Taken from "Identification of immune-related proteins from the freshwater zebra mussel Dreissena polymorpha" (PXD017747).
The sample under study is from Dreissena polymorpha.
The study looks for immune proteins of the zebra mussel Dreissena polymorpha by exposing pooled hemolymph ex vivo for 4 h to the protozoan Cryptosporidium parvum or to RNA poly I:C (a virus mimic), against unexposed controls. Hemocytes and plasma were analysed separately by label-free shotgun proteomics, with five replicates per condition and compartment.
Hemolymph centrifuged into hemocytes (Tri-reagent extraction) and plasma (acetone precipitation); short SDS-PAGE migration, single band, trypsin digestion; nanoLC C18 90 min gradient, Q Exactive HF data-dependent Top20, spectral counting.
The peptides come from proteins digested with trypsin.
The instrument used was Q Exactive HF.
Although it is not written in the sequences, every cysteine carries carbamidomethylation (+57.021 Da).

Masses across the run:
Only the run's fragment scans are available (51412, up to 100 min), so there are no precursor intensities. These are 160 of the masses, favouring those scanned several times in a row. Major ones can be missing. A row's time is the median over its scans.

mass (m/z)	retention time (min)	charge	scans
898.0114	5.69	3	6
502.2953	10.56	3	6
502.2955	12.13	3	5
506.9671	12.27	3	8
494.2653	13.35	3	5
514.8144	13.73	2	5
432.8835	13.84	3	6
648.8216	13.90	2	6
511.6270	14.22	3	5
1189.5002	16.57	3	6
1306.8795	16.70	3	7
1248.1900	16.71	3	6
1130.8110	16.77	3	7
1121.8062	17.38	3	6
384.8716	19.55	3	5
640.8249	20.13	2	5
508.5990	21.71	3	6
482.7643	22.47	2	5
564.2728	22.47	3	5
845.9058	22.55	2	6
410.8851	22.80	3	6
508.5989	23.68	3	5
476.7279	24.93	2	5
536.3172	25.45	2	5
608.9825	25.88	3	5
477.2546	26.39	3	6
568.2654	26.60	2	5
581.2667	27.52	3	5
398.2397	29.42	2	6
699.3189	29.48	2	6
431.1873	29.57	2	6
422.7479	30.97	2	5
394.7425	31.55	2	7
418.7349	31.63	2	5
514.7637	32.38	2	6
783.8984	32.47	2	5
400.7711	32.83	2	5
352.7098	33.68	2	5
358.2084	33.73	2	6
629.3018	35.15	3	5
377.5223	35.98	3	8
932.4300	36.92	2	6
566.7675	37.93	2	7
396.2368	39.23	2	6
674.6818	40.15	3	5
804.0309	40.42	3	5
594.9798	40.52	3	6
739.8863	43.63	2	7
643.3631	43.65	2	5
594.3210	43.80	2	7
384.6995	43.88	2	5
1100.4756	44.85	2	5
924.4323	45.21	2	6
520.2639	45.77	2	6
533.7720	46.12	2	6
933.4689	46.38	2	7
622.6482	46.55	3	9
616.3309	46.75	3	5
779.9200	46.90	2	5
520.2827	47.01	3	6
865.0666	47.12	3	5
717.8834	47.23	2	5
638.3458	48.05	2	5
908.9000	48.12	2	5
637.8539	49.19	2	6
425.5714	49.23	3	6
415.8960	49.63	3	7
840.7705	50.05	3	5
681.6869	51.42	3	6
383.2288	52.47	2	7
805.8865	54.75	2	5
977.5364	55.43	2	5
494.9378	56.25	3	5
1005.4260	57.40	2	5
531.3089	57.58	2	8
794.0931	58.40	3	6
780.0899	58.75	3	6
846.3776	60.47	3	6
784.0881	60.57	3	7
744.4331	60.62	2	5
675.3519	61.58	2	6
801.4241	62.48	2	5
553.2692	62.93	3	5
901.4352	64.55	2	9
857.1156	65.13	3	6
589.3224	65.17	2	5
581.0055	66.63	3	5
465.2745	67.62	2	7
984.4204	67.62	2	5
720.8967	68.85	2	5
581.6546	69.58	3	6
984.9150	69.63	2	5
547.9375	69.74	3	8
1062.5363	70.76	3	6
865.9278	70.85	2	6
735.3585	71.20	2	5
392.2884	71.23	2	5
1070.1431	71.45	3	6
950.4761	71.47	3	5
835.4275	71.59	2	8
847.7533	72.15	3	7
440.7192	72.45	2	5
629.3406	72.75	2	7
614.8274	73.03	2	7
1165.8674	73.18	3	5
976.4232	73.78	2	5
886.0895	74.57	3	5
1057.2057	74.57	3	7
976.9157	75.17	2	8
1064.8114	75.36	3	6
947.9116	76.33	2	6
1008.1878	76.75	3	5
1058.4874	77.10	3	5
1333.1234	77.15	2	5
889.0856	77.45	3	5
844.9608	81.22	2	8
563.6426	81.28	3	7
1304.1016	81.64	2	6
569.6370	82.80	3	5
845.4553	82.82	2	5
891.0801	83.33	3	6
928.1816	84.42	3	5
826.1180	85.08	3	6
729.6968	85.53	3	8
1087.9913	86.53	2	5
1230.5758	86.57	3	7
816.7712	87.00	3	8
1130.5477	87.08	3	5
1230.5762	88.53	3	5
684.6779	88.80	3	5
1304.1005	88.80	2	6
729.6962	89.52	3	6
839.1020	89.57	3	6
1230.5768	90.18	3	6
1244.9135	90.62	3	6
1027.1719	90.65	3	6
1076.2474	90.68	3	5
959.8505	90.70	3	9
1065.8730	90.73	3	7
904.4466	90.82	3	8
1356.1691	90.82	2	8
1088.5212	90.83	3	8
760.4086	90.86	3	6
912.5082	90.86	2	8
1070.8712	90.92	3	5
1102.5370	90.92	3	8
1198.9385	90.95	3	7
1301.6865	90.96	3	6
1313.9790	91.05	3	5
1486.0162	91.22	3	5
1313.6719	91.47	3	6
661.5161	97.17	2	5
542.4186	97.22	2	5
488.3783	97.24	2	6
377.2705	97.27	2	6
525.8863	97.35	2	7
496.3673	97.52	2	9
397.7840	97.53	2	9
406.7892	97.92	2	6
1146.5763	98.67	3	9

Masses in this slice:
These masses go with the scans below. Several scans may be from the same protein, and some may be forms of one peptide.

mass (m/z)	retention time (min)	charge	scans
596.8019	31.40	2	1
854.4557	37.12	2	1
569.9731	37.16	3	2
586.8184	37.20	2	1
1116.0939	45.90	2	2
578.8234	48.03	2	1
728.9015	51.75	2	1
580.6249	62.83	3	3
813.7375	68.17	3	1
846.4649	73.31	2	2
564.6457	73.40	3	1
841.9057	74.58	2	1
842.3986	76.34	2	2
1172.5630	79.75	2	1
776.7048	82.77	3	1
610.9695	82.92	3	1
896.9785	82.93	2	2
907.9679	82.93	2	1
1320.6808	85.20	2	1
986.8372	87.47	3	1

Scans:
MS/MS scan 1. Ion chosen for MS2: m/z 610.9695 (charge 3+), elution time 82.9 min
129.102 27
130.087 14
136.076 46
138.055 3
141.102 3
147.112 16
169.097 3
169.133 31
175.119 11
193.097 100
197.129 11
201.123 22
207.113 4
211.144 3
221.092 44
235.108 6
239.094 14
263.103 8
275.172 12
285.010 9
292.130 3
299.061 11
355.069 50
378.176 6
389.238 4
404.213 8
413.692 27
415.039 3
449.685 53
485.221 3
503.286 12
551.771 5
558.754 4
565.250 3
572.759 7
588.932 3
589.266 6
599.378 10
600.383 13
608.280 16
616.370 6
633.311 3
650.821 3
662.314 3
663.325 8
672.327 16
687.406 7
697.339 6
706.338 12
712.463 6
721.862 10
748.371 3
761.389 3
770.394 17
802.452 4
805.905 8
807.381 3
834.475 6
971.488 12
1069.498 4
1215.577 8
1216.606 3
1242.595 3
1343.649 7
Identified fragments: 147.112 [y(1)] | 275.172 [y(3)] | 404.213 [y(4)] | 503.286 [y(5)] | 616.370 [y(6)] | 687.406 [y(7)] | 834.475 [y(8)] | 1242.595 [y(12)] | 1343.649 [y(13)] | 672.327 [y(13)²⁺] | 721.862 [y(14)²⁺] | 770.394 [y(15)²⁺] | 805.905 [y(16)²⁺] | 221.092 [b(2)] | 292.130 [b(3)] | 129.102 [y(1)-H2O] | 130.087 [y(1)-NH3] | 201.123 [y(2)-NH3] | 1069.498 [y(10)-NH3] | 663.325 [y(13)-H2O²⁺] | 761.389 [y(15)-H2O²⁺] | 193.097 [a(2)] | 141.102 [int AP-CO] | 169.097 [int AP] | 169.133 [int PV-CO] | 197.129 [int PV] | 207.113 [int YA-CO] | 235.108 [int YA] | 136.076 [immonium Y]
Match: GYAPVTGVDVFAIVEGAK + a calcium ion in place of two protons (+37.947 Da) (site open) - 0.90

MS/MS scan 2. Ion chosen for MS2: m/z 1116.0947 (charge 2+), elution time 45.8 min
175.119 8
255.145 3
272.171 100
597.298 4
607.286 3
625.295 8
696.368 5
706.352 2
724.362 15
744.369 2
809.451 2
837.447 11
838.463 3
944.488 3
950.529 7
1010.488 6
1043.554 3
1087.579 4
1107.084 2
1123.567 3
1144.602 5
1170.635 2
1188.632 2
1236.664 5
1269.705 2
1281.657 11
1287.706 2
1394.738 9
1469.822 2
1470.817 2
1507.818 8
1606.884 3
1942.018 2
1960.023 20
Identified fragments: 175.119 [y(1)] | 272.171 [y(2)] | 744.369 [y(7)] | 944.488 [y(9)] | 1043.554 [y(10)] | 1144.602 [y(11)] | 1281.657 [y(12)] | 1394.738 [y(13)] | 1507.818 [y(14)] | 1606.884 [y(15)] | 625.295 [b(6)] | 724.362 [b(7)] | 837.447 [b(8)] | 950.529 [b(9)] | 1087.579 [b(10)] | 1188.632 [b(11)] | 1287.706 [b(12)] | 1960.023 [b(19)] | 255.145 [y(2)-NH3] | 607.286 [b(6)-H2O] | 706.352 [b(7)-H2O] | 1170.635 [b(11)-H2O] | 1269.705 [b(12)-H2O] | 1469.822 [b(14)-H2O] | 1942.018 [b(19)-H2O] | 597.298 [a(6)] | 696.368 [a(7)] | 809.451 [a(8)] | 1107.084 [precursor-H2O²⁺] | 1470.817 [b(14)-H2O isotope]
Match: LASESHVIIHTVSISQAADPR - 0.99

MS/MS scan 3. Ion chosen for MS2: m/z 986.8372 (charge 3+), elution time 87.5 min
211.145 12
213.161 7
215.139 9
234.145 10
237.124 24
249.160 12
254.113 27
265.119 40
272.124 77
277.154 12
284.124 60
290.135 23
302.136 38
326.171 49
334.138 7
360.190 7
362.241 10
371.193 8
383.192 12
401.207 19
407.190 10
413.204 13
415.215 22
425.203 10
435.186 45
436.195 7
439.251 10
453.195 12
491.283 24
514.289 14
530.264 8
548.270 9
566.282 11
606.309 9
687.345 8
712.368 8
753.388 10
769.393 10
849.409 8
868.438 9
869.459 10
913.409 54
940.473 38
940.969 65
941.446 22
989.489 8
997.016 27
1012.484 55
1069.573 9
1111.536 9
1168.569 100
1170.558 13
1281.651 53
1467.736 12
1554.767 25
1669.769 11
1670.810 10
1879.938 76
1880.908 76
Identified fragments: 234.145 [y(2)] | 362.241 [y(3)] | 491.283 [y(4)] | 606.309 [y(5)] | 753.388 [y(6)] | 913.409 [y(7)] | 1012.484 [y(8)] | 1111.536 [y(9)] | 1168.569 [y(10)] | 1281.651 [y(11)] | 1467.736 [y(12)] | 1554.767 [y(13)] | 1669.769 [y(14)] | 1879.938 [y(16)] | 940.473 [y(16)²⁺] | 997.016 [y(17)²⁺] | 290.135 [b(3)] | 453.195 [b(4)] | 566.282 [b(5)] | 272.124 [b(3)-H2O] | 435.186 [b(4)-H2O] | 548.270 [b(5)-H2O] | 849.409 [b(8)-H2O] | 425.203 [a(4)] | 211.145 [int LP] | 213.161 [int IV] | 237.124 [int TY-CO] | 249.160 [int YI-CO] | 265.119 [int TY] | 277.154 [int YI] | 284.124 [int VDS-H2O] | 302.136 [int VDS] | 326.171 [int PLD] | 413.204 [int PLDS] | 712.368 [int PLDSWL] | 940.969 [y(16)²⁺ isotope]
Match: TSTYIVDSVLPLDSWLGVVCFDEKSK - 0.90

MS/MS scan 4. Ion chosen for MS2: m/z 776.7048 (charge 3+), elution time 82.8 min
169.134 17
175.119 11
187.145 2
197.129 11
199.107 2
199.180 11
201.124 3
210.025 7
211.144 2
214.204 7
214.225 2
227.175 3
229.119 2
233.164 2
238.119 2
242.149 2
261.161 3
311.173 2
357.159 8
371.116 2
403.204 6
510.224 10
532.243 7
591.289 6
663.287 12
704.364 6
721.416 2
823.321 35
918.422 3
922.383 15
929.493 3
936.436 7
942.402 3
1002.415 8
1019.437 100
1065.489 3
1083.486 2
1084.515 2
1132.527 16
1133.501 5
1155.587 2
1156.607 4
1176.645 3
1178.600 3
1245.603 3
Identified fragments: 175.119 [y(1)] | 403.204 [y(3)] | 532.243 [y(4)] | 663.287 [y(5)] | 823.321 [y(6)] | 922.383 [y(7)] | 1019.437 [y(8)] | 510.224 [y(8)²⁺] | 1132.527 [y(9)] | 1245.603 [y(10)] | 227.175 [b(2)] | 936.436 [b(9)] | 1083.486 [b(10)] | 1002.415 [y(8)-NH3] | 918.422 [b(9)-H2O] | 1065.489 [b(10)-H2O] | 199.180 [a(2)] | 169.134 [int PV-CO] | 197.129 [int PV] | 201.124 [int LD-CO] | 211.144 [int LP] | 229.119 [int LD] | 233.164 [int FI-CO] | 261.161 [int FI] | 357.159 [int PVC]
Match: ILDDGTYSAFILPVCMENNR - 0.99

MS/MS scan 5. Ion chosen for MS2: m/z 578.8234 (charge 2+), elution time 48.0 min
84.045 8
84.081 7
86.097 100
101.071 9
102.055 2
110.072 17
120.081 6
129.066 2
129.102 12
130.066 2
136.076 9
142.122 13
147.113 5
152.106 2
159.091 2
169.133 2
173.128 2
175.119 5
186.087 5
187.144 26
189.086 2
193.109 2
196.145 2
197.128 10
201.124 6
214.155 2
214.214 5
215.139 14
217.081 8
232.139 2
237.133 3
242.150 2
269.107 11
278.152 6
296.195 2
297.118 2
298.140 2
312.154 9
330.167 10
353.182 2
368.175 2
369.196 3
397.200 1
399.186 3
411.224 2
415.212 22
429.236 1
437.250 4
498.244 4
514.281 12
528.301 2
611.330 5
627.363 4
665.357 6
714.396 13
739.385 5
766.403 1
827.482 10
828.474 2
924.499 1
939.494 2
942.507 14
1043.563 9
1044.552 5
Identified fragments: 147.113 [y(1)] | 278.152 [y(2)] | 415.212 [y(3)] | 514.281 [y(4)] | 627.363 [y(5)] | 714.396 [y(6)] | 827.482 [y(7)] | 942.507 [y(8)] | 1043.563 [y(9)] | 215.139 [b(2)] | 330.167 [b(3)] | 129.102 [y(1)-H2O] | 397.200 [y(3)-H2O] | 924.499 [y(8)-H2O] | 197.128 [b(2)-H2O] | 312.154 [b(3)-H2O] | 187.144 [a(2)] | 173.128 [int LS-CO] | 189.086 [int TD-CO] | 201.124 [int LS] | 217.081 [int TD] | 237.133 [int VH] | 269.107 [int HM] | 368.175 [int VHM] | 429.236 [int DLSI] | 437.250 [int SIVH] | 84.081 [immonium K-NH3] | 86.097 [immonium L/I] | 110.072 [immonium H]
Match: ITDLSIVHMK - 0.99

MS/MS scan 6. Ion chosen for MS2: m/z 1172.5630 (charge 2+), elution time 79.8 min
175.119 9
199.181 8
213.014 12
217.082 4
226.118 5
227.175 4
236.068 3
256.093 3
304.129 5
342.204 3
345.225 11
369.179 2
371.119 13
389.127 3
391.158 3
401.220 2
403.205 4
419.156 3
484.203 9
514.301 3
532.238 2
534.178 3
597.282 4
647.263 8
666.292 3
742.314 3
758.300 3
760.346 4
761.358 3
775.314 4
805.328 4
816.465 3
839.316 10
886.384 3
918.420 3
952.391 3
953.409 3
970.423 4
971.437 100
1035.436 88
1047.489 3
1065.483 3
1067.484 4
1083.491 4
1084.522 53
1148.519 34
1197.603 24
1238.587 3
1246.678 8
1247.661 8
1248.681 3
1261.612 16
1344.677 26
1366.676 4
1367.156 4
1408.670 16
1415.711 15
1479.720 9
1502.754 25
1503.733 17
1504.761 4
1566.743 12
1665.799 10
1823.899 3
Relative to scan 4, the neutral mass is about 16.02 Da heavier. Recurring here: scan 4's b(2), b(10), y(1), y(3) and y(4). Moved by the same mass: that scan's y(8) to 1035.436, y(10) to 1261.612.
Identified fragments: 175.119 [y(1)] | 403.205 [y(3)] | 532.238 [y(4)] | 839.316 [y(6)] | 1035.436 [y(8)] | 1148.519 [y(9)] | 1261.612 [y(10)] | 1408.670 [y(11)] | 1479.720 [y(12)] | 1566.743 [y(13)] | 227.175 [b(2)] | 342.204 [b(3)] | 1083.491 [b(10)] | 1665.799 [b(15)] | 775.314 [y(6)-CH4SO] | 971.437 [y(8)-CH4SO] | 1084.522 [y(9)-CH4SO] | 1197.603 [y(10)-CH4SO] | 1344.677 [y(11)-CH4SO] | 1415.711 [y(12)-CH4SO] | 597.282 [b(6)-H2O] | 760.346 [b(7)-H2O] | 918.420 [b(9)-H2O] | 1065.483 [b(10)-H2O] | 199.181 [a(2)]
Match: ILDDGTYSAFILPVCM[+15.9949]ENNR - 0.90

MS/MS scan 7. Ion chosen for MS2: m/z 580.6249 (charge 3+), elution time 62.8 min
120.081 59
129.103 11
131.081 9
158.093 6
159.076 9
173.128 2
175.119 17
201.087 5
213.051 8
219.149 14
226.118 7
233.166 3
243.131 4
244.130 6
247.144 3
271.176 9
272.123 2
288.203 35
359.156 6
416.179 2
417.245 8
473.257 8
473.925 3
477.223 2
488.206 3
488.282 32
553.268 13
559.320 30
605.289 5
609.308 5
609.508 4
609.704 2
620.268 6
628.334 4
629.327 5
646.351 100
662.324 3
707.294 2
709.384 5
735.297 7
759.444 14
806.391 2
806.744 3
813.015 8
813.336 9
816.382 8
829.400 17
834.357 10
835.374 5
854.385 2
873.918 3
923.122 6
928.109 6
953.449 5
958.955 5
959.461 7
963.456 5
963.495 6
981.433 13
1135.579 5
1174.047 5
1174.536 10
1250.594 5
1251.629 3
Identified fragments: 175.119 [y(1)] | 288.203 [y(2)] | 605.289 [y(5)] | 1135.579 [b(9)] | 1250.594 [b(10)] | 158.093 [y(1)-NH3] | 271.176 [y(2)-NH3]
Match: GYRLYTHIMDSDLR - 0.40; or none of these - 0.60

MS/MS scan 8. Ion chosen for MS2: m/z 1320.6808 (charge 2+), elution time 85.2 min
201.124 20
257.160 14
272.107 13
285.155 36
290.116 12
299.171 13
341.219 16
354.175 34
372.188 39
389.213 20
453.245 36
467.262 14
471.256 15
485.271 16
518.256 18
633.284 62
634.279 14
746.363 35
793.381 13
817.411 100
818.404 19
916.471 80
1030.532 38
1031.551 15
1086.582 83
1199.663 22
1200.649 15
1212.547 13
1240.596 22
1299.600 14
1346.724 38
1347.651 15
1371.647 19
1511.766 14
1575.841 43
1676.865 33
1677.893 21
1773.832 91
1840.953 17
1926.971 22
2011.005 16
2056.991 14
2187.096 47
Identified fragments: 389.213 [y(3)] | 518.256 [y(4)] | 633.284 [y(5)] | 746.363 [y(6)] | 817.411 [y(7)] | 916.471 [y(8)] | 1086.582 [y(10)] | 1199.663 [y(11)] | 1346.724 [y(12)] | 1575.841 [y(15)] | 1676.865 [y(16)] | 1926.971 [y(18)] | 201.124 [b(2)] | 485.271 [b(5)] | 257.160 [y(2)-H2O] | 372.188 [y(3)-NH3] | 467.262 [b(5)-H2O] | 285.155 [int VNA] | 341.219 [int GIVA]
Match: ISVNAVESYTGTAFLGIVAIDENQK at M+1 - 0.99

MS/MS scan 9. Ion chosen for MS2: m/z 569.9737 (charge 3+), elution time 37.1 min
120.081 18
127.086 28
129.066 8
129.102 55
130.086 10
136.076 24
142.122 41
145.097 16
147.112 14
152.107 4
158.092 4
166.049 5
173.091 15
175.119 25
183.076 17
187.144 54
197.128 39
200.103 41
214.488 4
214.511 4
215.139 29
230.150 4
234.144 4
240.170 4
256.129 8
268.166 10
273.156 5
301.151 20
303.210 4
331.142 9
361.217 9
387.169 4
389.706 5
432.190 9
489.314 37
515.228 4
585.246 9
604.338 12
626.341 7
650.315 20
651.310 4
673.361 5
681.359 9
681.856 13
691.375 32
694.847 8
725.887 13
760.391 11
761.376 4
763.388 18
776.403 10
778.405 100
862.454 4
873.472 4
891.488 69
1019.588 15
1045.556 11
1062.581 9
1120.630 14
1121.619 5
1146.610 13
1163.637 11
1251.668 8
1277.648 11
Identified fragments: nothing assigned
Match: no confident match

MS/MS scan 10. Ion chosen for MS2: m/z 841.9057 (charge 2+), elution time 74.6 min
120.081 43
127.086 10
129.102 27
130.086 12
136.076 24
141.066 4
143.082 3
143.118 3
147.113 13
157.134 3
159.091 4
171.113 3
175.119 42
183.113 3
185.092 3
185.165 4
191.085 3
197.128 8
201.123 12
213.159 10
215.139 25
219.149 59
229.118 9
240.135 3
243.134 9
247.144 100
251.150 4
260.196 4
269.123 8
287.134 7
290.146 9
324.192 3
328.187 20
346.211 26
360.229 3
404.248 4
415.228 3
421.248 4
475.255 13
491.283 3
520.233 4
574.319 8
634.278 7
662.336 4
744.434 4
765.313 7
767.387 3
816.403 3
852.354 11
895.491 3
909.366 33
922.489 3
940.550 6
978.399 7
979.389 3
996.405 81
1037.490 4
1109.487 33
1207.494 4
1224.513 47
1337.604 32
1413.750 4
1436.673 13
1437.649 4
Identified fragments: 175.119 [y(1)] | 290.146 [y(2)] | 520.233 [y(4)] | 634.278 [y(5)] | 765.313 [y(6)] | 852.354 [y(7)] | 909.366 [y(8)] | 996.405 [y(9)] | 1109.487 [y(10)] | 1224.513 [y(11)] | 1337.604 [y(12)] | 1436.673 [y(13)] | 247.144 [b(2)] | 346.211 [b(3)] | 574.319 [b(5)] | 978.399 [y(9)-H2O] | 1207.494 [y(11)-NH3] | 219.149 [a(2)] | 183.113 [int IS-H2O] | 185.165 [int VL-CO] | 201.123 [int IS] | 213.159 [int VL] | 229.118 [int LD] | 328.187 [int VLD] | 360.229 [int FVL] | 475.255 [int FVLD] | 120.081 [immonium F]
Match: VFVLDISGSMNTEDR - 0.99

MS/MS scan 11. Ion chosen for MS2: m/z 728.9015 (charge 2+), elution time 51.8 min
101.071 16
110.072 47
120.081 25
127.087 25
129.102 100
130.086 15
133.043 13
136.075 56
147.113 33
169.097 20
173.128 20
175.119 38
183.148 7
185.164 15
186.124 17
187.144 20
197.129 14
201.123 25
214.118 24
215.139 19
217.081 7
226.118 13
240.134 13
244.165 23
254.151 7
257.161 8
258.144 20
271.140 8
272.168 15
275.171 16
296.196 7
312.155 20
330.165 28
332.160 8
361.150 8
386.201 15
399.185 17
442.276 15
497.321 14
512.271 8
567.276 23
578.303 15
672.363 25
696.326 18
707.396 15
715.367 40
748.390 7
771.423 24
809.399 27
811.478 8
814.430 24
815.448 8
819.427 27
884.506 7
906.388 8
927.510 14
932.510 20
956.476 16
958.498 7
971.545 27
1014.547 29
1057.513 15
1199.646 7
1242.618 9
Compared with scan 5, this peptide measures about 300.16 Da heavier. Shared peaks include that scan's b(2) and b(3). Moved by the same mass: scan 5's y(2) to 578.303 (y(4) here), y(3) to 715.367 (y(5) here), y(4) to 814.430 (y(6) here), y(5) to 927.510 (y(7) here), y(6) to 1014.547 (y(8) here).
Identified fragments: 175.119 [y(1)] | 578.303 [y(4)] | 715.367 [y(5)] | 814.430 [y(6)] | 927.510 [y(7)] | 1014.547 [y(8)] | 672.363 [y(11)²⁺] | 215.139 [b(2)] | 330.165 [b(3)] | 197.129 [b(2)-H2O] | 312.155 [b(3)-H2O] | 512.271 [b(5)-H2O] | 187.144 [a(2)] | 110.072 [immonium H]
Match: ITDLSIVHMK[+43.0058]TR - 0.90

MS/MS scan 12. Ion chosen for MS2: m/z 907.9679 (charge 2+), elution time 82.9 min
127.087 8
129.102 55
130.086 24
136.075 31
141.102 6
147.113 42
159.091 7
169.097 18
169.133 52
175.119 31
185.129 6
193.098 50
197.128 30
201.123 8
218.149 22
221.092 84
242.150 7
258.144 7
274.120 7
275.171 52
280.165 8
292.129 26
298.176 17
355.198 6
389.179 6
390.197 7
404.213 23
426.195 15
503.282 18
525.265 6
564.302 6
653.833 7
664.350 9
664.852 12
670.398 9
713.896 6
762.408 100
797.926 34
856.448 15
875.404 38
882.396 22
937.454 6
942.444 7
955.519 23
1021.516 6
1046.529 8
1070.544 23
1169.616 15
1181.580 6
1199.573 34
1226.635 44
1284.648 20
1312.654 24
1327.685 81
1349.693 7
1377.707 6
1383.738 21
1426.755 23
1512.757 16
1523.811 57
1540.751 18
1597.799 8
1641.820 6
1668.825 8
Against scan 1, this peptide measures about 15.97 Da lighter. Shared peaks include that scan's b(2), b(3), y(1), y(3), y(4) and y(5). Moved by the same mass, divided by the ion's charge: that scan's y(12) to 1226.635, y(13) to 1327.685, y(13)²⁺ to 664.350, y(15)²⁺ to 762.408, y(16)²⁺ to 797.926.
Identified fragments: 147.113 [y(1)] | 218.149 [y(2)] | 275.171 [y(3)] | 404.213 [y(4)] | 503.282 [y(5)] | 1070.544 [y(10)] | 1169.616 [y(11)] | 1226.635 [y(12)] | 1327.685 [y(13)] | 664.350 [y(13)²⁺] | 1426.755 [y(14)] | 1523.811 [y(15)] | 762.408 [y(15)²⁺] | 797.926 [y(16)²⁺] | 221.092 [b(2)] | 292.129 [b(3)] | 389.179 [b(4)] | 882.396 [b(9)] | 1199.573 [b(12)] | 1312.654 [b(13)] | 1540.751 [b(15)] | 1597.799 [b(16)] | 1668.825 [b(17)] | 129.102 [y(1)-H2O] | 130.086 [y(1)-NH3] | 201.123 [y(2)-NH3] | 258.144 [y(3)-NH3] | 274.120 [b(3)-H2O] | 193.098 [a(2)] | 141.102 [int AP-CO] | 169.097 [int AP] | 169.133 [int PV-CO] | 185.129 [int AI] | 197.128 [int PV] | 280.165 [int PVT-H2O] | 298.176 [int PVT] | 355.198 [int PVTG] | 136.075 [immonium Y] | 664.852 [y(13)²⁺ isotope]
Match: GYAPVTGVDVFAIVEGAK plus a sodium ion in place of a proton (+21.982 Da), site not determined - 0.90

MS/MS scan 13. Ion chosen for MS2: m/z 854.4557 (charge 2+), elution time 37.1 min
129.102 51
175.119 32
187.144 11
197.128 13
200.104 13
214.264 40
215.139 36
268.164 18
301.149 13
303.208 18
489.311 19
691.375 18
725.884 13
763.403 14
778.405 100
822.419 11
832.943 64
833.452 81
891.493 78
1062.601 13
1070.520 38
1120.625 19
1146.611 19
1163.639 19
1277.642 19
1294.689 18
Identified fragments: 489.311 [y(4)] | 691.375 [y(6)] | 778.405 [y(7)] | 891.493 [y(8)] | 1062.601 [y(9)] | 1163.639 [y(10)] | 1294.689 [y(11)] | 215.139 [b(2)] | 129.102 [y(1)-H2O] | 1146.611 [y(10)-NH3] | 1277.642 [y(11)-NH3] | 197.128 [b(2)-H2O] | 268.164 [b(3)-H2O] | 187.144 [a(2)] | 200.104 [int AQ] | 301.149 [int TAQ]
Match: ITAQMTK[+43.0058]ISSDSVRK - 0.90

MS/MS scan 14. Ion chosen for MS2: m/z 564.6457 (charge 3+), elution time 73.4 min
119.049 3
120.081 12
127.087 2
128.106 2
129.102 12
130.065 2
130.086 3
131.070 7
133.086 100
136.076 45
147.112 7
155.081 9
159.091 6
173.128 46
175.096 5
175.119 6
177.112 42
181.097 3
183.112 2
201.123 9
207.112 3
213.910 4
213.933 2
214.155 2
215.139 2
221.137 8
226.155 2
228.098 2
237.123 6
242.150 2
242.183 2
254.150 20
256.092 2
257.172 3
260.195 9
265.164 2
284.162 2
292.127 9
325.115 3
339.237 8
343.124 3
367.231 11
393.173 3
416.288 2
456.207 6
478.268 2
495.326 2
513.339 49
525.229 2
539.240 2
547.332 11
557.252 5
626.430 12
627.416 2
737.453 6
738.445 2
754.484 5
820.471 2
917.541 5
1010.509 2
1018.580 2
Identified fragments: 147.112 [y(1)] | 260.195 [y(2)] | 416.288 [y(4)] | 513.339 [y(5)] | 257.172 [y(5)²⁺] | 626.430 [y(6)] | 754.484 [y(7)] | 917.541 [y(8)] | 1018.580 [y(9)] | 201.123 [b(2)] | 129.102 [y(1)-H2O] | 130.086 [y(1)-NH3] | 737.453 [y(7)-NH3] | 183.112 [b(2)-H2O] | 456.207 [b(5)-H2O] | 173.128 [a(2)] | 254.150 [int PGV] | 367.231 [int IPGV] | 393.173 [int TYQ] | 136.076 [immonium Y]
Match: TVDGTSLTYQIPGVLK - 0.99

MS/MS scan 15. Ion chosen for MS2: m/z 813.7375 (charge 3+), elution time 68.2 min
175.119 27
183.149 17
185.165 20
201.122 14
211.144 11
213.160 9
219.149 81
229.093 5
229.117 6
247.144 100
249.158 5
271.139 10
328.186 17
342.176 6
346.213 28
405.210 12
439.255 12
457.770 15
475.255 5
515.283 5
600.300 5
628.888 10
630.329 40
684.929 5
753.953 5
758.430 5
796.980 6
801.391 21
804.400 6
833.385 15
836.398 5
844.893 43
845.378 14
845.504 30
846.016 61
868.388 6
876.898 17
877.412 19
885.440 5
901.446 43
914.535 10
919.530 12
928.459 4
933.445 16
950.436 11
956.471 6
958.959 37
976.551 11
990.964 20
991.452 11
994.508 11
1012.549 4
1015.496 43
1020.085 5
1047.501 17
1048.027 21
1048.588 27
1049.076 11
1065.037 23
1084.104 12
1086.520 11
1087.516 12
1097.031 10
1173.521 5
Relative to scan 10, this peptide measures about 756.39 Da heavier. Shared peaks include scan 10's b(2), b(3) and y(1).
Identified fragments: 175.119 [y(1)] | 758.430 [y(6)] | 914.535 [y(7)] | 457.770 [y(7)²⁺] | 515.283 [y(8)²⁺] | 630.329 [y(10)²⁺] | 833.385 [y(14)²⁺] | 876.898 [y(15)²⁺] | 933.445 [y(16)²⁺] | 990.964 [y(17)²⁺] | 1047.501 [y(18)²⁺] | 1097.031 [y(19)²⁺] | 247.144 [b(2)] | 346.213 [b(3)] | 801.391 [y(14)-CH4SO²⁺] | 868.388 [y(15)-NH3²⁺] | 901.446 [y(16)-CH4SO²⁺] | 958.959 [y(17)-CH4SO²⁺] | 1015.496 [y(18)-CH4SO²⁺] | 1065.037 [y(19)-CH4SO²⁺] | 219.149 [a(2)] | 328.186 [int VLD] | 475.255 [int FVLD]
Match: VFVLDISGSM[+15.9949]N[+0.9840]TEDRIGHLYR - 0.98

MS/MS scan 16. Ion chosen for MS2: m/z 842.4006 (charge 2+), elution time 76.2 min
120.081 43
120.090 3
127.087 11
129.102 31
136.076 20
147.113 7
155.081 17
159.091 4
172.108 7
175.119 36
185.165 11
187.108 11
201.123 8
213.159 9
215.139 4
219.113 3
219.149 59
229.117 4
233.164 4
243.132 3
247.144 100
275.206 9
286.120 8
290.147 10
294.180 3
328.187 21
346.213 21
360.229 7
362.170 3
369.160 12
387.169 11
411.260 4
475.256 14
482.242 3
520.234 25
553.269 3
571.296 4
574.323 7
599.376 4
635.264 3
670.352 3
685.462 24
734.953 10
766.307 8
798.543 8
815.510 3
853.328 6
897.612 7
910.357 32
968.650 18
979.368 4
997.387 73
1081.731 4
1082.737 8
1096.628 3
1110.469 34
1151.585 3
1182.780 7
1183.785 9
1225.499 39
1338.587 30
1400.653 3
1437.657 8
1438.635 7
Compared with scan 10, the neutral mass is about 0.99 Da heavier. Recurring here: that scan's b(2), b(3), b(5), y(1), y(2) and y(4). Moved by the same mass: scan 10's y(5) to 635.264, y(6) to 766.307, y(7) to 853.328, y(8) to 910.357, y(9) to 997.387.
Identified fragments: 175.119 [y(1)] | 290.147 [y(2)] | 520.234 [y(4)] | 635.264 [y(5)] | 766.307 [y(6)] | 853.328 [y(7)] | 910.357 [y(8)] | 997.387 [y(9)] | 1110.469 [y(10)] | 1225.499 [y(11)] | 1338.587 [y(12)] | 1437.657 [y(13)] | 247.144 [b(2)] | 346.213 [b(3)] | 574.323 [b(5)] | 979.368 [y(9)-H2O] | 219.149 [a(2)] | 185.165 [int VL-CO] | 201.123 [int IS] | 213.159 [int VL] | 229.117 [int LD] | 328.187 [int VLD] | 360.229 [int FVL] | 475.256 [int FVLD] | 120.081 [immonium F]
Match: VFVLDISGSMN[+0.9840]TEDR - 0.99

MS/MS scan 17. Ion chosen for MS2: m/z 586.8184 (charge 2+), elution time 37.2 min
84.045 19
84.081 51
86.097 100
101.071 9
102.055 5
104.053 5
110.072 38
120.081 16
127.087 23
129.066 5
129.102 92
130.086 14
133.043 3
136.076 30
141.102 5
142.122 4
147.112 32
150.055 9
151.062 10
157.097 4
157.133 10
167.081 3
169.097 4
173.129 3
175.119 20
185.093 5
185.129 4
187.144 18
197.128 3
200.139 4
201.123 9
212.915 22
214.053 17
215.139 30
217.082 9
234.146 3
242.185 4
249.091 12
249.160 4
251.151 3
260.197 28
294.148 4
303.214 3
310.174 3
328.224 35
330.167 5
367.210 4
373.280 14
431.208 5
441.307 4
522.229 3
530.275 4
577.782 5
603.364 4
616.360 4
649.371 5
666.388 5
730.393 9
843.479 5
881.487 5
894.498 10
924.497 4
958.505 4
Relative to scan 5, this peptide measures about 15.99 Da heavier. Shared peaks include that scan's b(2), b(3) and y(1). Moved by the same mass: that scan's y(2) to 294.148, y(3) to 431.208, y(6) to 730.393, y(7) to 843.479, y(8) to 958.505.
Identified fragments: 147.112 [y(1)] | 294.148 [y(2)] | 431.208 [y(3)] | 730.393 [y(6)] | 843.479 [y(7)] | 958.505 [y(8)] | 215.139 [b(2)] | 330.167 [b(3)] | 530.275 [b(5)] | 129.102 [y(1)-H2O] | 130.086 [y(1)-NH3] | 367.210 [y(3)-CH4SO] | 197.128 [b(2)-H2O] | 187.144 [a(2)] | 84.081 [immonium K-NH3] | 86.097 [immonium L/I] | 104.053 [immonium M] | 110.072 [immonium H]
Match: ITDLSIVHM[+15.9949]K - 0.99

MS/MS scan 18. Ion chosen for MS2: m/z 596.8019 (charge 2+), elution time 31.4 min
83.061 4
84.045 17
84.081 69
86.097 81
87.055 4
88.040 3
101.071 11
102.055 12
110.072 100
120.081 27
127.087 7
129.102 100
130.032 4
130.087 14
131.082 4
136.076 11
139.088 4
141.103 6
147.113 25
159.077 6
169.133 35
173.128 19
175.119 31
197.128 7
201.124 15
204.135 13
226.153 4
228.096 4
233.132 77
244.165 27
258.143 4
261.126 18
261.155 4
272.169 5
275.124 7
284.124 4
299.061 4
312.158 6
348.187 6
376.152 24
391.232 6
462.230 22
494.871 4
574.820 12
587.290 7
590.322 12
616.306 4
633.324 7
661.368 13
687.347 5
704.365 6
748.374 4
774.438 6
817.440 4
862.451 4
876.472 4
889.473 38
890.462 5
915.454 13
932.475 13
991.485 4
Identified fragments: 147.113 [y(1)] | 204.135 [y(2)] | 261.155 [y(3)] | 348.187 [y(4)] | 462.230 [y(5)] | 633.324 [y(6)] | 704.365 [y(7)] | 817.440 [y(8)] | 932.475 [y(9)] | 261.126 [b(2)] | 376.152 [b(3)] | 129.102 [y(1)-H2O] | 130.087 [y(1)-NH3] | 616.306 [y(6)-NH3] | 687.347 [y(7)-NH3] | 915.454 [y(9)-NH3] | 197.128 [b(2)-CH4SO] | 233.132 [a(2)] | 84.081 [immonium K-NH3] | 86.097 [immonium L/I] | 87.055 [immonium N] | 88.040 [immonium D]
Match: M[+15.9949]IDLAK[+43.0058]NSGGK - 0.85; or none of these - 0.15

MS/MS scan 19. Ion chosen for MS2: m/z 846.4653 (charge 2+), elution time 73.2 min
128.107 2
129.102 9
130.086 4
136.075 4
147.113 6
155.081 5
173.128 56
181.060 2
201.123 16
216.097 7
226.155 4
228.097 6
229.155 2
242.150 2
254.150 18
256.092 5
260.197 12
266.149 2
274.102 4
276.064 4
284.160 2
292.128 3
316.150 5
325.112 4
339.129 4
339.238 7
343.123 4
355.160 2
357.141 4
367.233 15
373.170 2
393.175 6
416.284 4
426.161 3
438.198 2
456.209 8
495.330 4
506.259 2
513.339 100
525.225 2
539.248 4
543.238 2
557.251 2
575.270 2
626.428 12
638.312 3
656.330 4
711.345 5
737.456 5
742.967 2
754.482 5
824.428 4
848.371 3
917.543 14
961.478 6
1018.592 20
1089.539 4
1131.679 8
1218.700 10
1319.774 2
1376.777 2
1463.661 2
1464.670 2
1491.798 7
The same neutral mass as scan 14, in a different charge state and at about the same time. Shared peaks include that scan's y(1), y(2), y(4), y(5), y(6), y(7), y(8) and y(9).
Identified fragments: 147.113 [y(1)] | 260.197 [y(2)] | 416.284 [y(4)] | 513.339 [y(5)] | 626.428 [y(6)] | 754.482 [y(7)] | 917.543 [y(8)] | 1018.592 [y(9)] | 1131.679 [y(10)] | 1218.700 [y(11)] | 1376.777 [y(13)] | 1491.798 [y(14)] | 201.123 [b(2)] | 316.150 [b(3)] | 373.170 [b(4)] | 129.102 [y(1)-H2O] | 130.086 [y(1)-NH3] | 737.456 [y(7)-NH3] | 355.160 [b(4)-H2O] | 456.209 [b(5)-H2O] | 543.238 [b(6)-H2O] | 656.330 [b(7)-H2O] | 173.128 [a(2)] | 155.081 [int PG] | 242.150 [int QI] | 254.150 [int PGV] | 256.092 [int DGT-H2O] | 274.102 [int DGT] | 292.128 [int YQ] | 367.233 [int IPGV] | 393.175 [int TYQ] | 506.259 [int LTYQ] | 136.075 [immonium Y]
Match: TVDGTSLTYQIPGVLK - 0.99
Probable co-eluting peptide: SQCDIELQVENMGAHLNAYTSR (3+, m/z 846.06): 216.097 [b(2)] | 711.345 [y(6)] | 824.428 [y(7)] | 961.478 [y(8)] | 1089.539 [y(10)] | 1463.661 [y(13)]

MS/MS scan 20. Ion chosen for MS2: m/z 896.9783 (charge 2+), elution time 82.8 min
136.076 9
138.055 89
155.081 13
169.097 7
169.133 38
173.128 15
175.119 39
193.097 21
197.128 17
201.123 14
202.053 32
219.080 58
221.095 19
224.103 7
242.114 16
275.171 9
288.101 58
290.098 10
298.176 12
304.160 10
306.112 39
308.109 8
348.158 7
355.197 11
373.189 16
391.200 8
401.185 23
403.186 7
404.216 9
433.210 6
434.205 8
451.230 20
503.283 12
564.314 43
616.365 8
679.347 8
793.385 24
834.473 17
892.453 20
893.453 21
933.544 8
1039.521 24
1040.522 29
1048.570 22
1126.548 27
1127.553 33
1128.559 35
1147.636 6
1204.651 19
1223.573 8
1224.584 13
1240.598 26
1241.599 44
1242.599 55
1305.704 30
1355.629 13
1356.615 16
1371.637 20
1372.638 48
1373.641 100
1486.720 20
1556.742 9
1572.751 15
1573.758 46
Against scan 12, this peptide measures about 21.98 Da lighter. Shared peaks include scan 12's b(2), y(3), y(4) and y(5). Shifted by that mass: scan 12's y(10) to 1048.570, y(11) to 1147.636, y(12) to 1204.651, y(13) to 1305.704.
Identified fragments: 275.171 [y(3)] | 404.216 [y(4)] | 503.283 [y(5)] | 616.365 [y(6)] | 834.473 [y(8)] | 933.544 [y(9)] | 1048.570 [y(10)] | 1147.636 [y(11)] | 1204.651 [y(12)] | 1305.704 [y(13)] | 221.095 [b(2)] | 201.123 [y(2)-NH3] | 193.097 [a(2)] | 136.076 [immonium Y]
Match: GYAPVTGVDVFAIVEGAK - 0.90
Probable co-eluting peptide: AM[+15.9949]SIMNSFVNDIFER (2+, m/z 895.41): 175.119 [y(1)] | 219.080 [b(2)] | 304.160 [y(2)] | 306.112 [b(3)] | 451.230 [y(3)] | 564.314 [y(4)] | 793.385 [y(6)] | 892.453 [y(7)] | 1039.521 [y(8)] | 1126.548 [y(9)] | 1240.598 [y(10)] | 1371.637 [y(11)]

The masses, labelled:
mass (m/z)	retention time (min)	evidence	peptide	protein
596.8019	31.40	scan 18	M[+15.9949]IDLAK[+43.0058]NSGGK	VWFA domain-containing protein (A0A9D4JKC9)
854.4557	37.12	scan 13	ITAQMTK[+43.0058]ISSDSVRK	VWFA domain-containing protein (A0A9D4JKC9)
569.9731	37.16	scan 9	unknown	-
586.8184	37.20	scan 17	ITDLSIVHM[+15.9949]K	VWFA domain-containing protein (A0A9D4JKC9)
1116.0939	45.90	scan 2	LASESHVIIHTVSISQAADPR	VWFA domain-containing protein (A0A9D4JKC9)
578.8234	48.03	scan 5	ITDLSIVHMK	VWFA domain-containing protein (A0A9D4JKC9)
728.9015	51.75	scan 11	ITDLSIVHMK[+43.0058]TR	VWFA domain-containing protein (A0A9D4JKC9)
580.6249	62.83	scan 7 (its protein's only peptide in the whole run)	GYRLYTHIMDSDLR (only a guess)	Uncharacterized protein (A0A9D4I875), if the peptide is right (rests on one peptide)
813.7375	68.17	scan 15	VFVLDISGSM[+15.9949]N[+0.9840]TEDRIGHLYR	VWFA domain-containing protein (A0A9D4JKC9)
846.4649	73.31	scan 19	TVDGTSLTYQIPGVLK	VWFA domain-containing protein (A0A9D4JKC9)
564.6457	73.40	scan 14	TVDGTSLTYQIPGVLK	VWFA domain-containing protein (A0A9D4JKC9)
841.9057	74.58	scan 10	VFVLDISGSMNTEDR	VWFA domain-containing protein (A0A9D4JKC9)
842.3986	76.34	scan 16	VFVLDISGSMN[+0.9840]TEDR	VWFA domain-containing protein (A0A9D4JKC9)
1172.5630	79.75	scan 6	ILDDGTYSAFILPVCM[+15.9949]ENNR	VWFA domain-containing protein (A0A9D4JKC9)
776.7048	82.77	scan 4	ILDDGTYSAFILPVCMENNR	VWFA domain-containing protein (A0A9D4JKC9)
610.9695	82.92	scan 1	GYAPVTGVDVFAIVEGAK + a calcium ion in place of two protons (+37.947 Da) (site open)	VWFA domain-containing protein (A0A9D4JKC9)
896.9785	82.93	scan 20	GYAPVTGVDVFAIVEGAK	VWFA domain-containing protein (A0A9D4JKC9)
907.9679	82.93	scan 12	GYAPVTGVDVFAIVEGAK + a sodium ion in place of a proton (+21.982 Da) (site open)	VWFA domain-containing protein (A0A9D4JKC9)
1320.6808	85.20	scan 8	ISVNAVESYTGTAFLGIVAIDENQK at M+1	VWFA domain-containing protein (A0A9D4JKC9)
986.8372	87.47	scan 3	TSTYIVDSVLPLDSWLGVVCFDEKSK	VWFA domain-containing protein (A0A9D4JKC9)

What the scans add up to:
- Scans 1, 2, 3, 4, 5, 6, 8, 10, 11, 12, 13, 14, 15, 16, 17, 18, 19 and 20: 12 peptides of VWFA domain-containing protein (DPMN_143807, A0A9D4JKC9). These scans cover residues 307-368, 427-458, 546-561, 616-633, 651-670, 735-746 and 816-840 of its 908 residues.